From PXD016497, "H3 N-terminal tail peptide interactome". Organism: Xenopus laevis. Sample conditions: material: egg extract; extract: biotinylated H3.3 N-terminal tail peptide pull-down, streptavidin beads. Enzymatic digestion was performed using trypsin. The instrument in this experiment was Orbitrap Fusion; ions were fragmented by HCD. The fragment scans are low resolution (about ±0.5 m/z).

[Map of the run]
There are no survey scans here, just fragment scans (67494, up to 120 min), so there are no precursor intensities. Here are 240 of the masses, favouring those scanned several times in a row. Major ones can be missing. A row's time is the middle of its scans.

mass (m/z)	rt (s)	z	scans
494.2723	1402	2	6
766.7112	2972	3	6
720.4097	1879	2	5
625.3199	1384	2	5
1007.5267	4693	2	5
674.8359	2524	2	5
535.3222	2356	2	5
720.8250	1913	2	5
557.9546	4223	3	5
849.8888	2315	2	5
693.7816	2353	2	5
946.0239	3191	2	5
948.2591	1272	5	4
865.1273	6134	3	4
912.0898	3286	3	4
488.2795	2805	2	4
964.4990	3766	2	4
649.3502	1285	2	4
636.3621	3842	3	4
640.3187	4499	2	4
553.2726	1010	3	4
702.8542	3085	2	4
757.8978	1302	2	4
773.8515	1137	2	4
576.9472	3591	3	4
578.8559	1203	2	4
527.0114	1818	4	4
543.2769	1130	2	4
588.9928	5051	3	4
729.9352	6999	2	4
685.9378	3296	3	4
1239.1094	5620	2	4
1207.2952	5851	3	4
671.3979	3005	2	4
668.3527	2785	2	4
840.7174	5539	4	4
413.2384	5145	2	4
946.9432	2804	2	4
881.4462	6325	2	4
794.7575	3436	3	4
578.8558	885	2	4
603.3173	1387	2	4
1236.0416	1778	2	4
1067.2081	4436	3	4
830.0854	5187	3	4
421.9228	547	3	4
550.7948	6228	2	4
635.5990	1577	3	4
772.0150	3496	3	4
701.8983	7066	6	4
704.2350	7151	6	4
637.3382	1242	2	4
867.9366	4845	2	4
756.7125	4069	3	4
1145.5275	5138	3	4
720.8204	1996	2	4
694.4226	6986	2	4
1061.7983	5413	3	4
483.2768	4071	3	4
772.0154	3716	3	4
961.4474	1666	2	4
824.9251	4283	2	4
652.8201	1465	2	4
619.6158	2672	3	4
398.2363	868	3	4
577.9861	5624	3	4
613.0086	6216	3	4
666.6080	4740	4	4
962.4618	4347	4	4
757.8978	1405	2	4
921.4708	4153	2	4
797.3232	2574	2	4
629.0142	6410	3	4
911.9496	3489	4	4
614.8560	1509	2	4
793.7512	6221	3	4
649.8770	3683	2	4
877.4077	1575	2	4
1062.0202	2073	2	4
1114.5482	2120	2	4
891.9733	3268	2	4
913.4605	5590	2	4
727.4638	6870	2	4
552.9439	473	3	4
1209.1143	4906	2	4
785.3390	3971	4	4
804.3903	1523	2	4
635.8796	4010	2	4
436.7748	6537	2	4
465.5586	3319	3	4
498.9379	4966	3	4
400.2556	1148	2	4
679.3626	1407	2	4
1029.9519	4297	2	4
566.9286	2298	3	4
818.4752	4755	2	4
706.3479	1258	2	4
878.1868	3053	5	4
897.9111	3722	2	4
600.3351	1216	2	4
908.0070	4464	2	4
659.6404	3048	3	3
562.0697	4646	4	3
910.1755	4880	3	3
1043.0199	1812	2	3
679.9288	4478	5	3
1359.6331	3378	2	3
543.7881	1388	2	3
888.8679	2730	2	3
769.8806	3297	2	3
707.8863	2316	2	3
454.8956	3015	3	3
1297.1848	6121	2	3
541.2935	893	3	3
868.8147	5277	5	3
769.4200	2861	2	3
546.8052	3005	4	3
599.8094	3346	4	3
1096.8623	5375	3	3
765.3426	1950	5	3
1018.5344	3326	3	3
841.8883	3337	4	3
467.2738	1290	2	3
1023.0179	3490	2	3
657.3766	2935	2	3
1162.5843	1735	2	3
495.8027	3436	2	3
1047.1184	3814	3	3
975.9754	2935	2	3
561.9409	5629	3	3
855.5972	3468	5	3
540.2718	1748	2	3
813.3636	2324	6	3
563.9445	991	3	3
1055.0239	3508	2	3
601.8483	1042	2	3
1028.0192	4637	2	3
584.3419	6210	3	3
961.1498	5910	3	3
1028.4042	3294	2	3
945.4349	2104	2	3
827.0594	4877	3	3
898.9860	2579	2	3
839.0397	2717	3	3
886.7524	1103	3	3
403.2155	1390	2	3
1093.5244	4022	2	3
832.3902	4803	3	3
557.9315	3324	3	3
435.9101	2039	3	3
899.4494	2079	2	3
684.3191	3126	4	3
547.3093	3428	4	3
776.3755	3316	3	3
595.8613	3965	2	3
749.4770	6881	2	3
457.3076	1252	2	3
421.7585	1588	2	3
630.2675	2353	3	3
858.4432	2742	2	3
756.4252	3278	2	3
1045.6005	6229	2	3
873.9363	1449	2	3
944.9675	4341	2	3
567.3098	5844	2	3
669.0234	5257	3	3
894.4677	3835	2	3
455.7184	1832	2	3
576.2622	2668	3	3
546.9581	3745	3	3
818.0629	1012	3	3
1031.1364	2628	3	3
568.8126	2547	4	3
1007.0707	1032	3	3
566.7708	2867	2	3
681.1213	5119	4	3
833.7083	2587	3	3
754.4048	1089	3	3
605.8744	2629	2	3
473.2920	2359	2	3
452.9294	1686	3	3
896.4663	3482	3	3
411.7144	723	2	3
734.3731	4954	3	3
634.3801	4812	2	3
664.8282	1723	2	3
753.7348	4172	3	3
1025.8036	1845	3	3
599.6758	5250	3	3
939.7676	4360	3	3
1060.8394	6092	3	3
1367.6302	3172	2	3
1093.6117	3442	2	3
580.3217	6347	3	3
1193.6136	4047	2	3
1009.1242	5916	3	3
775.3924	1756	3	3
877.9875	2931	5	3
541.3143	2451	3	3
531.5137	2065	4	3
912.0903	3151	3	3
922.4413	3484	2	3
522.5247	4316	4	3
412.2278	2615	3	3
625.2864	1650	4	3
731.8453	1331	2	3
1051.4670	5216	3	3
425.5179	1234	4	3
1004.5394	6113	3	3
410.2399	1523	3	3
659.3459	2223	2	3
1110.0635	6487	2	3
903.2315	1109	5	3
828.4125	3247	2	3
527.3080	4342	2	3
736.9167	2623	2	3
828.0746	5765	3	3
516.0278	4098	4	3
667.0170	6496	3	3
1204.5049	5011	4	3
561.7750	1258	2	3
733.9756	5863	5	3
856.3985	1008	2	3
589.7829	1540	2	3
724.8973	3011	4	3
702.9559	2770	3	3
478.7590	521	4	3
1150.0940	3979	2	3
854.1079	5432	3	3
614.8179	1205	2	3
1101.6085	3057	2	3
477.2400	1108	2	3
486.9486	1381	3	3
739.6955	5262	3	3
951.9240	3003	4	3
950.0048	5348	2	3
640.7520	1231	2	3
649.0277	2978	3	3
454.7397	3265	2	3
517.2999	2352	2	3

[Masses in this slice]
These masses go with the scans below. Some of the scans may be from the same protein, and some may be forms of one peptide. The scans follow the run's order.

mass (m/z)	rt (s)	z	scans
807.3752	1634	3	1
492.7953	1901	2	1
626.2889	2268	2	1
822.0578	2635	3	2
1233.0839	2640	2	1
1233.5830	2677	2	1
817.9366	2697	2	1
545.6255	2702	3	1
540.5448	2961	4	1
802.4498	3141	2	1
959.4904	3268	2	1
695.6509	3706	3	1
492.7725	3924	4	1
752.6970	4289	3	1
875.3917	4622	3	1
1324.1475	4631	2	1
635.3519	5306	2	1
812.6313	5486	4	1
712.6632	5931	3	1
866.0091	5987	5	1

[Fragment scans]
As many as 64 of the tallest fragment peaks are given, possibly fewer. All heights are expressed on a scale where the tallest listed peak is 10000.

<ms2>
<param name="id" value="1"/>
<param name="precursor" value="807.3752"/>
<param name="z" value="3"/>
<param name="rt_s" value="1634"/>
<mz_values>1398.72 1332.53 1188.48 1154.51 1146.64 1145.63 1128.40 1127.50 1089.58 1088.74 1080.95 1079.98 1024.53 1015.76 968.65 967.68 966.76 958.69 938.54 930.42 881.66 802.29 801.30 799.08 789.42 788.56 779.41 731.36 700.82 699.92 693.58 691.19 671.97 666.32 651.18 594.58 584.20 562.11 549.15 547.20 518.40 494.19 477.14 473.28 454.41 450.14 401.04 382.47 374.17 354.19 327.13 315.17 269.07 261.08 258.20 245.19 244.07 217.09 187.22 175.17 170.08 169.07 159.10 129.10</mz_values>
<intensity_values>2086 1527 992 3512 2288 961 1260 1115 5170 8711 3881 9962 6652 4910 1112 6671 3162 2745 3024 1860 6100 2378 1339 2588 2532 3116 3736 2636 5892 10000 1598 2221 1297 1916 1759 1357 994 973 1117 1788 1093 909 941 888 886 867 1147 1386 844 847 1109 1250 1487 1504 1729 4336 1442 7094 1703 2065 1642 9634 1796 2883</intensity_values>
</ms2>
Candidate peptides: {"LMENGNWDEANSEKQRLEEK": "very strong"}
Protein: Oxysterol-binding protein (osbp.L, A0A8J0T1K1)
Peaks accounted for: 129.10: y1-18, 159.10: imm(W), 217.09: a2, 245.19: b2, 258.20: y2-18, 374.17: b3, 518.40: y4, 666.32: y11^2+, 731.36: y12^2+, 788.56: y13^2+, 802.29: y6, 881.66: y14^2+, 930.42: y7, 938.54: y15^2+, 966.76: y16^2+, 1088.74: y18^2+, 1146.64: y9, 1154.51: y19^2+

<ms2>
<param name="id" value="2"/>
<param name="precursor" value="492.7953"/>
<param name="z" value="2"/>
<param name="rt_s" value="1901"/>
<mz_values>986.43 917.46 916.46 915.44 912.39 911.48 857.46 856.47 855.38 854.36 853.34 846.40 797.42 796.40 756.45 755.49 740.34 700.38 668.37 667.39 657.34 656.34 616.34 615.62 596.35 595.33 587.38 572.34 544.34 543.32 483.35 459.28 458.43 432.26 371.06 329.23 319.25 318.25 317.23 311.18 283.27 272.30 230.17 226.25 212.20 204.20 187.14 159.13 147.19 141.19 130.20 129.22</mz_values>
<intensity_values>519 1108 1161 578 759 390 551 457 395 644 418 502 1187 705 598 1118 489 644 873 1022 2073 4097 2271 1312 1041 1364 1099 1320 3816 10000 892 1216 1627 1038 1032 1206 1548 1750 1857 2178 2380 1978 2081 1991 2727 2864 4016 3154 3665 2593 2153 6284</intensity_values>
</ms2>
Candidate peptides: {"GATVLPAVTR": "moderate"}
Protein: Oxysterol-binding protein (osbp.L, A0A8J0T1K1), if the peptide is right
Peaks accounted for: 129.22: b2, 212.20: b3-18, 230.17: b3, 272.30: y5^2+, 311.18: b4-18, 329.23: b4, 543.32: y5, 544.34: y5 M+1, 656.34: y6, 657.34: y6 M+1, 755.49: y7, 756.45: y7 M+1, 856.47: y8

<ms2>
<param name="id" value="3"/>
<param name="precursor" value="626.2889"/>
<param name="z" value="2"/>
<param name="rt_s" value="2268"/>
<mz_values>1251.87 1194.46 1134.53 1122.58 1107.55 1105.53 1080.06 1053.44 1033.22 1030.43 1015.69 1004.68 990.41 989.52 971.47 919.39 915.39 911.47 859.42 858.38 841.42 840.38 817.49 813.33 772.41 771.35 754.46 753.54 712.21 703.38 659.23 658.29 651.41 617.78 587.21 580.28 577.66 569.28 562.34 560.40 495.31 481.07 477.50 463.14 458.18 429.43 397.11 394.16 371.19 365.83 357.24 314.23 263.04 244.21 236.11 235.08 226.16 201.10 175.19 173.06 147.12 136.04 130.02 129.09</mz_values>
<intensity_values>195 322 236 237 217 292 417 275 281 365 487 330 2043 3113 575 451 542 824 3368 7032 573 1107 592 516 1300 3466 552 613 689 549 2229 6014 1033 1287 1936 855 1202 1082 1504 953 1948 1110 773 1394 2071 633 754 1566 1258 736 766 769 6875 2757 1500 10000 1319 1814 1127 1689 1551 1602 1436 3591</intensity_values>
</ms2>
Candidate peptides: {"DFMSLAESHSK": "very strong"}
Protein: Oxysterol-binding protein (osbp.L, A0A8J0T1K1)
Peaks accounted for: 129.09: y1-18, 147.12: y1, 235.08: a2, 263.04: b2, 371.19: y3, 394.16: b3, 458.18: y4, 463.14: b4-18, 481.07: b4, 495.31: y9^2+, 587.21: y5, 658.29: y6, 659.23: y6 M+1, 771.35: y7, 772.41: y7 M+1, 840.38: y8-18, 858.38: y8, 859.42: y8 M+1, 971.47: y9-18, 989.52: y9, 990.41: y9 M+1, 1105.53: b10

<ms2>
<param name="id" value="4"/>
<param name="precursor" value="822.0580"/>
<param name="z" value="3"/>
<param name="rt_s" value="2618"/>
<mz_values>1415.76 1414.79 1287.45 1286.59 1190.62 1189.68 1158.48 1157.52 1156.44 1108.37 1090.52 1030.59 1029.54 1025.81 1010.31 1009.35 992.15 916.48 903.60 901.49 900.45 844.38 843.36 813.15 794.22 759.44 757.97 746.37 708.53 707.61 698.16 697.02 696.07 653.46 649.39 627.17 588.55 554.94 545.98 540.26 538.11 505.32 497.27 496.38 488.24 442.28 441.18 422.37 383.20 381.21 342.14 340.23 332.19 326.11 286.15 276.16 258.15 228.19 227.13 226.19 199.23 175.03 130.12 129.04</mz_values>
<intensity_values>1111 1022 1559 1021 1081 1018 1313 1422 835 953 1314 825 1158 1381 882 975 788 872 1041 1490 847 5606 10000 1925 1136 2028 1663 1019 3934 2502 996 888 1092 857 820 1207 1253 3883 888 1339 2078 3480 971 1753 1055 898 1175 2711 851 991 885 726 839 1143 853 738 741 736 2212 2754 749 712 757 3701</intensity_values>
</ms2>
Candidate peptides: {"SAHDESPGNNVVDISVPPTTDGQK": "strong"}
Protein: small monomeric GTPase (rab11b.L, A0A974I0Y5)
Peaks accounted for: 129.04: y1-18, 258.15: y2-17, 332.19: y3, 422.37: y8^2+, 505.32: b10^2+, 540.26: b5, 554.94: b11^2+, 627.17: b6, 649.39: y6, 746.37: y7, 843.36: y8, 844.38: y8 M+1, 992.15: b10-17, 1009.35: b10, 1029.54: y10, 1030.59: y10 M+1, 1090.52: b11-18, 1108.37: b11

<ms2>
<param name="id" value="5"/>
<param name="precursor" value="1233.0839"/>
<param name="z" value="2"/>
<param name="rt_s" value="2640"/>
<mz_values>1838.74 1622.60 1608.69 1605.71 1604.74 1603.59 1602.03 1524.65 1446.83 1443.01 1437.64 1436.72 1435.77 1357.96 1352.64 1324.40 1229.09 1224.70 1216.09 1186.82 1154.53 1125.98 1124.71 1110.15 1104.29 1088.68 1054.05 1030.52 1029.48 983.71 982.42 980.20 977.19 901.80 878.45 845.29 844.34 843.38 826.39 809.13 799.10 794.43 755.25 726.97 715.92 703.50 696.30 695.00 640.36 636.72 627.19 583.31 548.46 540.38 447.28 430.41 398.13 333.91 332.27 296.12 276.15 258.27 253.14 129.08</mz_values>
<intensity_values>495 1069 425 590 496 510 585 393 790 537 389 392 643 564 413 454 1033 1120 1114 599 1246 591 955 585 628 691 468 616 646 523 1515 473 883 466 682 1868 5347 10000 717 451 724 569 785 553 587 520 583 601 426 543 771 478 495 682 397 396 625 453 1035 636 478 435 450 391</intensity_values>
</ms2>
Candidate peptides: {"SAHDESPGNNVVDISVPPTTDGQK picked at isotope +1": "weak", "SAHDESPGN[Deamidated]NVVDISVPPTTDGQK": "very weak", "SAHDESPGNN[Deamidated]VVDISVPPTTDGQK": "very weak"}
A deamidated peptide is hard to tell from a heavier isotope of the unmodified one.
Protein: small monomeric GTPase (rab11b.L, A0A974I0Y5)
Peaks accounted for (first sequence): 129.08: y1-18, 296.12: b3, 332.27: y3, 447.28: y4, 627.19: b6, 696.30: a7, 826.39: y8-17, 843.38: y8, 844.34: y8 M+1, 878.45: b9-17, 1029.48: y10, 1124.71: y11-18, 1435.77: b14, 1436.72: b14 M+1

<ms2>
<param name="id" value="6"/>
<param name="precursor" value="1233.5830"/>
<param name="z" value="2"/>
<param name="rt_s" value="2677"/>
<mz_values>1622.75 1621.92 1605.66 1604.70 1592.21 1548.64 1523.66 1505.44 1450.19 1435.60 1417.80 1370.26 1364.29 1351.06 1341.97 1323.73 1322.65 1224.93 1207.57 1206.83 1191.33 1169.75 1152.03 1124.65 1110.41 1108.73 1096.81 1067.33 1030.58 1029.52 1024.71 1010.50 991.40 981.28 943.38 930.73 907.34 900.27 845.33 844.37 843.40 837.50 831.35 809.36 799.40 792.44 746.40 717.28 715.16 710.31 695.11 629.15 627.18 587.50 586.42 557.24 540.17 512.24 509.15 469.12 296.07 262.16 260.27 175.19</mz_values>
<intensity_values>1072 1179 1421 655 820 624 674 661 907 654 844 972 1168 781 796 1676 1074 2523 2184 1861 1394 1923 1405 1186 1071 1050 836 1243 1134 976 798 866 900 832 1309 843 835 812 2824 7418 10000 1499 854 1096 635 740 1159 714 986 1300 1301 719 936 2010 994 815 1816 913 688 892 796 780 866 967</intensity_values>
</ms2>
Candidate peptides: {"SAHDESPGNNVVDISVPPTTDGQK picked at isotope +2": "moderate", "SAHDESPGNN[Deamidated]VVDISVPPTTDGQK picked at isotope +1": "very weak", "SAHDESPGN[Deamidated]NVVDISVPPTTDGQK picked at isotope +1": "very weak"}
A deamidated peptide is hard to tell from a heavier isotope of the unmodified one.
Protein: small monomeric GTPase (rab11b.L, A0A974I0Y5)
Peaks accounted for (first sequence): 296.07: b3, 512.24: a5, 540.17: b5, 627.18: b6, 629.15: y12^2+, 746.40: y7, 843.40: y8, 991.40: b10-18, 1029.52: y10, 1108.73: b11, 1124.65: y11-18, 1207.57: b12, 1322.65: b13, 1417.80: b14-18, 1435.60: b14, 1604.70: b16-17, 1621.92: b16, 1622.75: b16 M+1

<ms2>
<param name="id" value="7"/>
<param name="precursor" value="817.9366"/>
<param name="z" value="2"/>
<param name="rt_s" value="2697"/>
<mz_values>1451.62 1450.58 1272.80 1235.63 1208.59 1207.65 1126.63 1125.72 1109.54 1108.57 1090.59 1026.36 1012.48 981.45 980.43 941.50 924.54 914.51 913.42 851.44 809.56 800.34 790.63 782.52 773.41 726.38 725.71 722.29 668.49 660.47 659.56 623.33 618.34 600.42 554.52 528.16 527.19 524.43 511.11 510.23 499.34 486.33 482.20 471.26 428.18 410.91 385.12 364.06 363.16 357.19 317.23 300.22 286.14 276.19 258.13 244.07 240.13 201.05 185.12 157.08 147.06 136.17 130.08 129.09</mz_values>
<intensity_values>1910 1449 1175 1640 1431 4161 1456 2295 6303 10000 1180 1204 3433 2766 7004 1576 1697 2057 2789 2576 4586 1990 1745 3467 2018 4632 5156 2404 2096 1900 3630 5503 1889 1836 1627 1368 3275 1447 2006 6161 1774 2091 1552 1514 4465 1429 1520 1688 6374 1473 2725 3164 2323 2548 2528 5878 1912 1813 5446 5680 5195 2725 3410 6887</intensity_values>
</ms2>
Candidate peptides: {"ALDQVKEEVIFSEK": "very strong"}
Protein: Reticulon (Nogo, Q5JBS0)
Peaks accounted for: 129.09: y1-18, 147.06: y1, 157.08: a2, 185.12: b2, 258.13: y2-18, 276.19: y2, 300.22: b3, 363.16: y3, 364.06: y3 M+1, 428.18: b4, 499.34: a5, 510.23: y4, 511.11: y4 M+1, 527.19: b5, 528.16: b5 M+1, 623.33: y5, 668.49: y11^2+, 722.29: y6, 725.71: y12^2+, 773.41: y13-18^2+, 782.52: y13^2+, 851.44: y7, 913.42: b8, 914.51: b8 M+1, 980.43: y8, 981.45: y8 M+1, 1012.48: b9, 1090.59: y9-18, 1108.57: y9, 1109.54: y9 M+1, 1125.72: b10, 1126.63: b10 M+1, 1207.65: y10, 1208.59: y10 M+1, 1272.80: b11, 1450.58: y12

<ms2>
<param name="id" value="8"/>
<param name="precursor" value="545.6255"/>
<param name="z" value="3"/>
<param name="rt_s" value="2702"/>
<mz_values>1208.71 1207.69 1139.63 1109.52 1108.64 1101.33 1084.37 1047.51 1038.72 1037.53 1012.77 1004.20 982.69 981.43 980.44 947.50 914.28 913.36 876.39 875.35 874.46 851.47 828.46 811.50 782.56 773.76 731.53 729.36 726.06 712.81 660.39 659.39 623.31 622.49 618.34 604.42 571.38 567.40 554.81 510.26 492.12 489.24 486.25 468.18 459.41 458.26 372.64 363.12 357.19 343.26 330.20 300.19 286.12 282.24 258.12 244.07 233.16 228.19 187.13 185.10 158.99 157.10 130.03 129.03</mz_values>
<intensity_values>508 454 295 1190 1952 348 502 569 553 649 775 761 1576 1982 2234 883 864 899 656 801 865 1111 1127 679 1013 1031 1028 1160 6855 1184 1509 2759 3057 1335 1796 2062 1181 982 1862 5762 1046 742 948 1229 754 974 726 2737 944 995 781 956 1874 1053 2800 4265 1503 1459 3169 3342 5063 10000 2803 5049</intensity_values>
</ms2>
Same neutral mass as scan 7, at another charge and at about the same time. Shared peaks include that scan's y4, y5, y7, y8, y9, y10, y12^2+ and y13^2+.
Candidate peptides: {"ALDQVKEEVIFSEK": "very strong"}
Protein: Reticulon (Nogo, Q5JBS0)
Peaks accounted for: 129.03: y1-18, 157.10: a2, 185.10: b2, 258.12: y2-18, 300.19: b3, 363.12: y3, 492.12: y4-18, 510.26: y4, 604.42: y10^2+, 623.31: y5, 659.39: y11-18^2+, 726.06: y12^2+, 782.56: y13^2+, 851.47: y7, 913.36: b8, 980.44: y8, 1108.64: y9, 1109.52: y9 M+1, 1207.69: y10

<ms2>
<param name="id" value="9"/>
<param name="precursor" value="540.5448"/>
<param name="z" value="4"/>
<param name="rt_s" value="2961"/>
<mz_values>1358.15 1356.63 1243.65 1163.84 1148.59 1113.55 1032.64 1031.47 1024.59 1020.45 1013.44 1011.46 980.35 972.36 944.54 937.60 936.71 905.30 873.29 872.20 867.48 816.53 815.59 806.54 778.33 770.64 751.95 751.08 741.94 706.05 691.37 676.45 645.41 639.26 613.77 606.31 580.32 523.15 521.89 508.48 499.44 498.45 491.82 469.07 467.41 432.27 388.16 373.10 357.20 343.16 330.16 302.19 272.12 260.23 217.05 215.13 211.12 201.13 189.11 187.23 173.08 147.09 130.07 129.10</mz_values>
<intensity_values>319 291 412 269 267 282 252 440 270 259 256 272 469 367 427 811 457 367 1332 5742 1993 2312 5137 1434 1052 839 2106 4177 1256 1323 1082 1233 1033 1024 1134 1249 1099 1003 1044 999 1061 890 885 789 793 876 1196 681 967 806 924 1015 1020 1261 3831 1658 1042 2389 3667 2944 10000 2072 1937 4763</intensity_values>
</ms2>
Candidate peptides: {"SLSELESLRLPQDSSEKIK": "very strong"}
Protein: Oxysterol-binding protein (osbp.L, A0A8J0T1K1)
Peaks accounted for: 129.10: y1-18, 147.09: y1, 173.08: a2, 201.13: b2, 260.23: y2, 330.16: b6^2+, 388.16: y3, 508.48: b9^2+, 613.77: b11^2+, 691.37: y6, 741.94: y13-18^2+, 751.08: y13^2+, 778.33: b14^2+, 806.54: y7 or y14-18^2+, 815.59: y14^2+, 872.20: y15^2+, 936.71: y16^2+, 980.35: y17^2+, 1013.44: y9-18, 1031.47: y9, 1032.64: y9 M+1

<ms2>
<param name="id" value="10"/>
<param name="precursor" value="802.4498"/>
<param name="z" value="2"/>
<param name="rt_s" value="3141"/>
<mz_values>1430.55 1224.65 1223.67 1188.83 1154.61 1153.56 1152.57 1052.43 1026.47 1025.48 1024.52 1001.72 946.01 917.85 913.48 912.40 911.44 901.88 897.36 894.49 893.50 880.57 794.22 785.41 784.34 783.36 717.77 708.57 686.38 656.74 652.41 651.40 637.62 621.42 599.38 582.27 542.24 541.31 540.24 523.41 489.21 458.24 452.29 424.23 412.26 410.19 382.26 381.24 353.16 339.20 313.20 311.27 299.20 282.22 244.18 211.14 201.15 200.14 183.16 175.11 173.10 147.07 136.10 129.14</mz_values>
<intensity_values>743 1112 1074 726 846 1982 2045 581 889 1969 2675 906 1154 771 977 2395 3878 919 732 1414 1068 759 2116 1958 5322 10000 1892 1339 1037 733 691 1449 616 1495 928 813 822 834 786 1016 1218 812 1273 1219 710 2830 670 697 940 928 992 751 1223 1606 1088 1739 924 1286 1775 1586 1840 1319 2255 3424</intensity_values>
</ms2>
Candidate peptides: {"GLPLAQLQPSPQAQR": "very strong"}
Protein: TOX high mobility group box family member 4-B (tox4-b, Q6IRR0)
Peaks accounted for: 175.11: y1, 353.16: a4, 381.24: b4, 424.23: a5, 452.29: b5, 582.27: y5-17, 599.38: y5, 686.38: y6, 783.36: y7, 784.34: y7 M+1, 911.44: y8, 912.40: y8 M+1, 1024.52: y9, 1025.48: y9 M+1, 1152.57: y10, 1223.67: y11

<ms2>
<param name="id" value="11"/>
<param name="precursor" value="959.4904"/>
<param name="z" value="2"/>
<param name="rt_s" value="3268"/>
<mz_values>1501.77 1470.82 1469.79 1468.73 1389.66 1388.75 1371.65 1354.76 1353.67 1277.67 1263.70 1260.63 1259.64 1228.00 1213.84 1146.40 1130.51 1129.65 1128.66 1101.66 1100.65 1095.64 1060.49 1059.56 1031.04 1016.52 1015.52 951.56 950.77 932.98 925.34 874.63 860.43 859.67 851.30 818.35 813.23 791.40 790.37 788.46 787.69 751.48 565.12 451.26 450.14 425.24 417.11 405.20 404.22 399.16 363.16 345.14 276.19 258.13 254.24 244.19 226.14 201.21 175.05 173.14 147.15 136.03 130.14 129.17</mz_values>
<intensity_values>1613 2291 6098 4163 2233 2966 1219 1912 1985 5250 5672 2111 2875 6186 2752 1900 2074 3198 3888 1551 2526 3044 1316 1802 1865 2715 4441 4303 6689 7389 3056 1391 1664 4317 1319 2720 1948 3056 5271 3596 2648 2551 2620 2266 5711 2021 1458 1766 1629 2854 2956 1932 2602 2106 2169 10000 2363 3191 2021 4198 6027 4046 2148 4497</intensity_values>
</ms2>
Compared with scan 9, the neutral mass is about 241.18 Da lighter. The peaks in common include scan 9's b2 and y1. Shifted by that mass, divided by the ion's charge: scan 9's y6 to 450.14 (y4 here), y9 to 790.37 (y7 here), y15^2+ to 751.48 (y13^2+ here).
Candidate peptides: {"SLSELESLRLPQDSSEK": "very strong"}
Protein: Oxysterol-binding protein (osbp.L, A0A8J0T1K1)
Peaks accounted for: 129.17: y1-18, 147.15: y1, 173.14: a2, 201.21: b2, 258.13: y2-18, 276.19: y2, 345.14: y3-18, 363.16: y3, 399.16: b4-18, 417.11: b4, 450.14: y4, 451.26: y4 M+1, 565.12: y5 or b10^2+, 751.48: y13^2+, 790.37: y7, 791.40: y7 M+1, 859.67: y15^2+ or b8, 950.77: precursor-18^2+, 1015.52: b9, 1016.52: b9 M+1, 1059.56: y9, 1060.49: y9 M+1, 1100.65: a10, 1128.66: b10, 1129.65: b10 M+1, 1259.64: y11, 1260.63: y11 M+1, 1353.67: b12, 1354.76: b12 M+1, 1371.65: y12-17, 1388.75: y12, 1389.66: y12 M+1, 1468.73: b13, 1501.77: y13

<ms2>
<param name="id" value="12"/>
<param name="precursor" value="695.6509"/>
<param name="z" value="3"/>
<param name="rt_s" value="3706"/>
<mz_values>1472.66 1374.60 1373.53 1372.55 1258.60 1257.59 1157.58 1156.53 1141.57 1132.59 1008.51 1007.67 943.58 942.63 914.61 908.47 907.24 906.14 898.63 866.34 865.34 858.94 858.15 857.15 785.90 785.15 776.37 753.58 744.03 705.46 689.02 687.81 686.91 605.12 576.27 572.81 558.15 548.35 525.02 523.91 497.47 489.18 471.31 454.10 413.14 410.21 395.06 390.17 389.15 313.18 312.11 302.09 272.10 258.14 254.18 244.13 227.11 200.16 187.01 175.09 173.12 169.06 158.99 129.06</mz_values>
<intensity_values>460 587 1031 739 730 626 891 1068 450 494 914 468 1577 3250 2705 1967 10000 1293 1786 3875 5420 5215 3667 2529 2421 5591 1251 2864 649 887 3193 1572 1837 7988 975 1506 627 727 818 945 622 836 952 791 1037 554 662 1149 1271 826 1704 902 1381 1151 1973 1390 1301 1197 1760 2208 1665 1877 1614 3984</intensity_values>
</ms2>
Candidate peptides: {"AGEDGSPVDTYKPMWFER": "very strong"}
Protein: Oxysterol-binding protein (osbp.L, A0A8J0T1K1)
Peaks accounted for: 129.06: b2, 158.99: imm(W), 175.09: y1, 258.14: b3, 489.18: a6, 497.47: y7^2+, 523.91: y12^3+, 686.91: y10^2+, 785.15: y12^2+, 857.15: y14^2+, 865.34: y6, 866.34: y6 M+1, 914.61: y15^2+, 1007.67: y17^2+, 1156.53: y8, 1157.58: y8 M+1, 1257.59: y9, 1372.55: y10

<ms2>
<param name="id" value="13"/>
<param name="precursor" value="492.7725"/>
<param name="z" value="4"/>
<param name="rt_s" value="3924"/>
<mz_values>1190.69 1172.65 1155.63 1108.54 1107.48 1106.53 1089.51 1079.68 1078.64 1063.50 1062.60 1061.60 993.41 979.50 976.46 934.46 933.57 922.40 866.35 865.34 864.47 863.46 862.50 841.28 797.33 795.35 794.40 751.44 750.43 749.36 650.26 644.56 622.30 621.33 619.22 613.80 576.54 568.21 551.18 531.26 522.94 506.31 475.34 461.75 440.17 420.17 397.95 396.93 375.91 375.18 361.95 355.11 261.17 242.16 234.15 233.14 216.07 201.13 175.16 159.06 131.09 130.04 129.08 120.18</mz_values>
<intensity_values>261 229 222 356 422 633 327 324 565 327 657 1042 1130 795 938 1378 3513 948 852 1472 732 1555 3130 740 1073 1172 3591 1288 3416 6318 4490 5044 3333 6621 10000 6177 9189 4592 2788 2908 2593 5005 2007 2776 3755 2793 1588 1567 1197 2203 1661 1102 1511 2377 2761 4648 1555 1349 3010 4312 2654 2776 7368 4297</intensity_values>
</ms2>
Candidate peptides: {"IQARPDPEQALKDFLAR": "very strong"}
Protein: Dehydrogenase/reductase SDR family member 6 (bdh2, Q3KPT7)
Peaks accounted for: 120.18: imm(F), 175.16: y1, 242.16: b2, 375.18: y6^2+, 397.95: y10^3+, 506.31: y4, 531.26: y9^2+, 576.54: y15^3+, 619.22: y16^3+, 621.33: y5, 622.30: y5 M+1, 644.56: y11^2+, 749.36: y6, 862.50: y7, 863.46: y7 M+1, 933.57: y8, 934.46: y8 M+1, 1061.60: y9, 1062.60: y9 M+1, 1089.51: b10-17, 1106.53: b10, 1107.48: b10 M+1, 1172.65: y10-18, 1190.69: y10

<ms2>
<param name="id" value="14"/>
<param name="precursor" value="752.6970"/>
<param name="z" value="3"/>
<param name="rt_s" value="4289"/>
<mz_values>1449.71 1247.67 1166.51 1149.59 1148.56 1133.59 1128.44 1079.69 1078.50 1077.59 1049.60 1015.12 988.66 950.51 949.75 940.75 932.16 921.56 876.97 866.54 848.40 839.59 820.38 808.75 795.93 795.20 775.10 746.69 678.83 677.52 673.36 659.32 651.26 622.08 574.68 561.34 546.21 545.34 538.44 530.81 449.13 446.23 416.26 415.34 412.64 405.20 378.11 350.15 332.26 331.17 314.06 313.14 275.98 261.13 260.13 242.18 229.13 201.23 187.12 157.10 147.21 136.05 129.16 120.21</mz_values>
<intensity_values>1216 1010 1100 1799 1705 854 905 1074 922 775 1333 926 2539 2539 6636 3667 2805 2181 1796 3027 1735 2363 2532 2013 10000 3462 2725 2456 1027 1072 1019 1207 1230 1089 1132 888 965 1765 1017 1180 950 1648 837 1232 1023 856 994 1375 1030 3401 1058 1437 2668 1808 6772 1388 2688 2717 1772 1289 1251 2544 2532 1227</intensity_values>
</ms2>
Candidate peptides: {"SGDVGYEVSDVAEKFQVDVGR": "very strong"}
Protein: Reticulon (Nogo, Q5JBS0)
Peaks accounted for: 120.21: imm(F), 136.05: imm(Y), 157.10: y1-18, 260.13: b3, 313.14: y3-18, 331.17: y3, 446.23: y4, 545.34: y5, 574.68: y10^2+, 673.36: y6, 746.69: precursor-18^3+, 775.10: y14^2+, 820.38: y7, 839.59: y15^2+, 949.75: y17^2+, 1077.59: y9, 1148.56: y10, 1247.67: y11, 1449.71: y13

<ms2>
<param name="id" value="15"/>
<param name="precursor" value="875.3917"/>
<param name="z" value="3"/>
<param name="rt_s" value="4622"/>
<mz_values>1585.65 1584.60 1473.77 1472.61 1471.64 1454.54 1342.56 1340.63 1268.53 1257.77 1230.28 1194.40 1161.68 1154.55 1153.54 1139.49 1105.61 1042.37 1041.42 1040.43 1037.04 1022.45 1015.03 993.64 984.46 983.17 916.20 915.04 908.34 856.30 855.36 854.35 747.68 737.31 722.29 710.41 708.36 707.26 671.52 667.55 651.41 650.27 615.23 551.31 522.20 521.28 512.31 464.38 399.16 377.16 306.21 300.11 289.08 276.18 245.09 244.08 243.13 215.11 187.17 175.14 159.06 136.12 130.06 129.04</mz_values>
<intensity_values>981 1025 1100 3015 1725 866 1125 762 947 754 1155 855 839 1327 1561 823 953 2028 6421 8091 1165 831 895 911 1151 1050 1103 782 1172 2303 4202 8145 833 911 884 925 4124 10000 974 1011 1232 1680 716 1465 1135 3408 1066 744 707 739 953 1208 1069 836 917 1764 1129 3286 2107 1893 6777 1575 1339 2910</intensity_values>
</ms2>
Candidate peptides: {"ELSSFKEYGDEGEIWFGEGSMAR": "very strong"}
Protein: EEF1A lysine methyltransferase 2 (eef1akmt2.S, A0A1L8FEB3)
Peaks accounted for: 136.12: imm(Y), 159.06: imm(W), 175.14: y1, 215.11: a2, 243.13: b2, 377.16: y3, 399.16: b4-18, 464.38: y4, 521.28: y5, 522.20: y5 M+1, 650.27: y6, 707.26: y7, 708.36: y7 M+1, 854.35: y8, 855.36: y8 M+1, 984.46: b8, 1040.43: y9, 1153.54: y10, 1154.55: y10 M+1, 1268.53: b11-17, 1342.56: b12, 1454.54: b13-17, 1471.64: b13, 1584.60: b14, 1585.65: b14 M+1

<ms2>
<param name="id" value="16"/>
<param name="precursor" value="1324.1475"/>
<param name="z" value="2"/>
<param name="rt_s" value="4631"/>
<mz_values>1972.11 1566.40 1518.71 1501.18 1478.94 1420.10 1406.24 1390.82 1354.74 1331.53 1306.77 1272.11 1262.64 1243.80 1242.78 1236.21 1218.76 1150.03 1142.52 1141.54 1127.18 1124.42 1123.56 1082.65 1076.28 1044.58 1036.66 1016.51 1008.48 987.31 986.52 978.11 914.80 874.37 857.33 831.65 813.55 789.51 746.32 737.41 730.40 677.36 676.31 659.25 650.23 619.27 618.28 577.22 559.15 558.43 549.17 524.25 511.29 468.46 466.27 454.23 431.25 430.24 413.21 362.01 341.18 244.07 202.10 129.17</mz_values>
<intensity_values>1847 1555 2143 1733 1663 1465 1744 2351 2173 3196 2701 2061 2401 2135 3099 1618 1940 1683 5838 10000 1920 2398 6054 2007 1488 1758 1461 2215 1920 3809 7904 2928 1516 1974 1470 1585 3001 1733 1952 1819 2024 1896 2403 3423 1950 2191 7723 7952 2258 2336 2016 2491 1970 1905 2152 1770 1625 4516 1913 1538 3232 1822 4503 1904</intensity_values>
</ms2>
Candidate peptides: {"SNLDFVPENIEFTPAVQKPDDSGK": "very strong"}
Protein: Reticulon (Nogo, Q5JBS0)
Peaks accounted for: 129.17: y1-18, 202.10: b2, 413.21: b4-17, 430.24: b4, 431.25: b4 M+1, 559.15: b5-18, 577.22: b5, 618.28: y6, 619.27: y6 M+1, 659.25: b6-17, 676.31: b6, 746.32: y7, 857.33: y8-17, 874.37: y8, 986.52: y18^2+, 1016.51: b9, 1044.58: y10, 1123.56: y11-18, 1124.42: y11-18 M+1, 1141.54: y11, 1142.52: y11 M+1, 1242.78: y12, 1243.80: y12 M+1, 1518.71: y14, 1972.11: y18

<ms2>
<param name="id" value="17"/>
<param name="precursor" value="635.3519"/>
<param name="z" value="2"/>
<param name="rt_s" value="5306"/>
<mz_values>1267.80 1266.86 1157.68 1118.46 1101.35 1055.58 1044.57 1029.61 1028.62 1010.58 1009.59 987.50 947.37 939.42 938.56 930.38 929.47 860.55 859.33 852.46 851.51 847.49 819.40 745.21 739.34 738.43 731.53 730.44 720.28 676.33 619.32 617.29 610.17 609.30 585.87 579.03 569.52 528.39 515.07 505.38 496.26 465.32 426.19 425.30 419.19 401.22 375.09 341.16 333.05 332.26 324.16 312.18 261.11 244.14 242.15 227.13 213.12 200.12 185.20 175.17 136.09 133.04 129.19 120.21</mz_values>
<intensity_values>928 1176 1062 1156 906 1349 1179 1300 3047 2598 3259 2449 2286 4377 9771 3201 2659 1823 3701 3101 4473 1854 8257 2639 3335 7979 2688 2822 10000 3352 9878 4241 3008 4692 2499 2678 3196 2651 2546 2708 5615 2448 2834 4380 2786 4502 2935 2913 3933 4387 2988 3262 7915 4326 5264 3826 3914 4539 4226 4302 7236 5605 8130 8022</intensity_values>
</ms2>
Candidate peptides: {"[Acetyl]-AFASLELALHR": "very strong"}
Protein: Mothers against decapentaplegic homolog (smad10.L, Q9YGP9)
Peaks accounted for: 120.21: imm(F), 175.17: y1, 261.11: b2, 312.18: y2, 332.26: b3, 401.22: b4-18, 419.19: b4, 425.30: y3, 496.26: y4, 505.38: y9^2+, 579.03: y10^2+, 609.30: y5, 738.43: y6, 739.34: y6 M+1, 851.51: y7, 852.46: y7 M+1, 938.56: y8, 939.42: y8 M+1, 1009.59: y9, 1010.58: y9 M+1

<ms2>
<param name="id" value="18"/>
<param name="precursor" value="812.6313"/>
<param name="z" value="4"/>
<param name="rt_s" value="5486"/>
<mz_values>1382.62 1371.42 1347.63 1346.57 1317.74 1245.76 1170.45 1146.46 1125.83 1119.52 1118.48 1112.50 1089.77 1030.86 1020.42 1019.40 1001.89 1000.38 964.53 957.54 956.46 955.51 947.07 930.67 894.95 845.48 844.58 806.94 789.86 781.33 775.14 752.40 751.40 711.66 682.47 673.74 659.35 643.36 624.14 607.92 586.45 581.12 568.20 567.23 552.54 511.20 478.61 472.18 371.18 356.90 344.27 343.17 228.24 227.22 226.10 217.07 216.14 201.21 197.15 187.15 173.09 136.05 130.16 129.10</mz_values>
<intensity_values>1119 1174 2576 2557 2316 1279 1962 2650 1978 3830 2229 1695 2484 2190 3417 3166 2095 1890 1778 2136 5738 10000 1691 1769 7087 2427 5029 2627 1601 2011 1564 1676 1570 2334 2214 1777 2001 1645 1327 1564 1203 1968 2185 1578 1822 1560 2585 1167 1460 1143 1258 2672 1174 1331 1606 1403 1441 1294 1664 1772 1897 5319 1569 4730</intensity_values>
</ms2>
Candidate peptides: {"KPWDDFDDVLDLTGGAGQFSQPFSGSHPAR": "very strong"}
Protein: Reticulon (Nogo, Q5JBS0)
Peaks accounted for: 226.10: b2, 343.17: y3, 567.23: y5, 659.35: y12^2+, 806.94: y16-18^2+, 844.58: y17^2+, 894.95: y18^2+, 955.51: y9, 956.46: y9 M+1, 1019.40: b8, 1118.48: b9, 1170.45: y11, 1317.74: y12, 1346.57: b11, 1347.63: b11 M+1

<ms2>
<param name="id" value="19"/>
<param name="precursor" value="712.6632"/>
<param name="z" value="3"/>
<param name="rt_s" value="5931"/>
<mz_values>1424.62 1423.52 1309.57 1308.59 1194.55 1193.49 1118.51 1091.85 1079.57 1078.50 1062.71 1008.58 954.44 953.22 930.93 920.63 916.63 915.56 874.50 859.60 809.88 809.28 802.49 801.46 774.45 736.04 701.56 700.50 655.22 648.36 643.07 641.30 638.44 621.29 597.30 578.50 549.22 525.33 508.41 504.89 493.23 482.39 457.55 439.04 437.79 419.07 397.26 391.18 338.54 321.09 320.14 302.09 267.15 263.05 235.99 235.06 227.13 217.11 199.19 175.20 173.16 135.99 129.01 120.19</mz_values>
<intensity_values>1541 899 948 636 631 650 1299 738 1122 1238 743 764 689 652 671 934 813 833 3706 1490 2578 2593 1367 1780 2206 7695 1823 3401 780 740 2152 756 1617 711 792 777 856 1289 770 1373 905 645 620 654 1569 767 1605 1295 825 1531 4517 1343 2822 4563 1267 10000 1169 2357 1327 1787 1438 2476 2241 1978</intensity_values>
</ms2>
Candidate peptides: {"DFGVFFDDDYNYLQHLK": "very strong"}
Protein: Protein LTV1 homolog (ltv1, Q4V838)
Peaks accounted for: 120.19: imm(F), 129.01: y1-18, 135.99: imm(Y), 199.19: y3^2+, 235.06: a2, 263.05: b2, 302.09: b3-18, 320.14: b3, 391.18: a4, 397.26: y3, 419.07: b4, 508.41: y4-17, 525.33: y4, 597.30: y9^2+, 621.29: y5-17, 638.44: y5, 655.22: y10^2+, 801.46: y6, 859.60: y13^2+, 915.56: y7, 1078.50: y8, 1308.59: y10, 1423.52: y11

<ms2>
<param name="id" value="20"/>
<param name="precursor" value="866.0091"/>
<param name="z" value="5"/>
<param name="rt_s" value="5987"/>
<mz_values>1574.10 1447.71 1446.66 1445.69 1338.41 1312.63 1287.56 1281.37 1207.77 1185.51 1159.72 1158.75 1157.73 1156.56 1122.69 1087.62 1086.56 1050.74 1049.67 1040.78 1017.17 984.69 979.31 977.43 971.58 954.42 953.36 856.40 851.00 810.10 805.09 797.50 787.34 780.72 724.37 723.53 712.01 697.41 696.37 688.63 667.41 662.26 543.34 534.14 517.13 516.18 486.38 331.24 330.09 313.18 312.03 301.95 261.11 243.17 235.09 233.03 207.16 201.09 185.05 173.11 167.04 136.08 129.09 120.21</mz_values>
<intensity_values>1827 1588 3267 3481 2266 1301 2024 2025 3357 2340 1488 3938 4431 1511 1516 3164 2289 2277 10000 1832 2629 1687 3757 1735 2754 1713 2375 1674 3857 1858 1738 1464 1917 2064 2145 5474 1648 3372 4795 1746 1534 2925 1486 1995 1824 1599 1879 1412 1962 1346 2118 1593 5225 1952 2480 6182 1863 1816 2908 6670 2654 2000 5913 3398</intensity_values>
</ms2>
Candidate peptides: {"EMFSGMLQSVAPPHEEFTDIKEVYDPYVDFKPFMSSK": "strong"}
Protein: Reticulon (Nogo, Q5JBS0)
Peaks accounted for: 120.21: imm(F), 129.09: y1-18, 136.08: imm(Y), 233.03: a2, 243.17: b2-18, 261.11: b2, 486.38: y8^2+, 534.14: b5-18, 696.37: y6, 723.53: y12^2+, 971.58: y8, 984.69: y24^3+, 1017.17: y25^3+, 1040.78: y17^2+, 1086.56: y9, 1185.51: y10, 1445.69: y12, 1446.66: y12 M+1

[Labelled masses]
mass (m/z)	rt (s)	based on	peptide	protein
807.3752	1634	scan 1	LMENGNWDEANSEKQRLEEK	osbp.L
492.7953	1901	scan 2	GATVLPAVTR (uncertain)	osbp.L, if the peptide is right
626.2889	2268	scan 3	DFMSLAESHSK	osbp.L
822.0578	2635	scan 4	SAHDESPGNNVVDISVPPTTDGQK	rab11b.L
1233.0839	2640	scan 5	SAHDESPGNNVVDISVPPTTDGQK picked at isotope +1 (uncertain)	rab11b.L
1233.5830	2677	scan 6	SAHDESPGNNVVDISVPPTTDGQK picked at isotope +2 (uncertain)	rab11b.L
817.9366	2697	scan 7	ALDQVKEEVIFSEK	Nogo
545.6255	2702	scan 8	ALDQVKEEVIFSEK	Nogo
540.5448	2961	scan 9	SLSELESLRLPQDSSEKIK	osbp.L
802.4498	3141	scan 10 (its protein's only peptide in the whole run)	GLPLAQLQPSPQAQR	tox4-b (rests on one peptide)
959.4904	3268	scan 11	SLSELESLRLPQDSSEK	osbp.L
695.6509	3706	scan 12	AGEDGSPVDTYKPMWFER	osbp.L
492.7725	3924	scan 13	IQARPDPEQALKDFLAR	bdh2
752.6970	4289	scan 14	SGDVGYEVSDVAEKFQVDVGR	Nogo
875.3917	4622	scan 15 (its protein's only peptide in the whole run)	ELSSFKEYGDEGEIWFGEGSMAR	eef1akmt2.S (rests on one peptide)
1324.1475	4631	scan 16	SNLDFVPENIEFTPAVQKPDDSGK	Nogo
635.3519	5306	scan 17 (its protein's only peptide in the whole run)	[Acetyl]-AFASLELALHR	smad10.L (rests on one peptide)
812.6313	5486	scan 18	KPWDDFDDVLDLTGGAGQFSQPFSGSHPAR	Nogo
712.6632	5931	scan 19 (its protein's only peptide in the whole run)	DFGVFFDDDYNYLQHLK	ltv1 (rests on one peptide)
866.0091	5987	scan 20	EMFSGMLQSVAPPHEEFTDIKEVYDPYVDFKPFMSSK	Nogo

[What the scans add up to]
- Scans 1, 3, 9, 11 and 12: 5 peptides of Oxysterol-binding protein (osbp.L, A0A8J0T1K1). These scans cover residues 218-236, 258-268, 698-717 and 732-749 of its 782 residues. Scan 2 may belong here too.
- Scans 7, 8, 14, 16, 18 and 20: 5 peptides of Reticulon (Nogo, Q5JBS0). These scans cover residues 27-56, 227-240, 268-325 and 775-798 of its 1043 residues.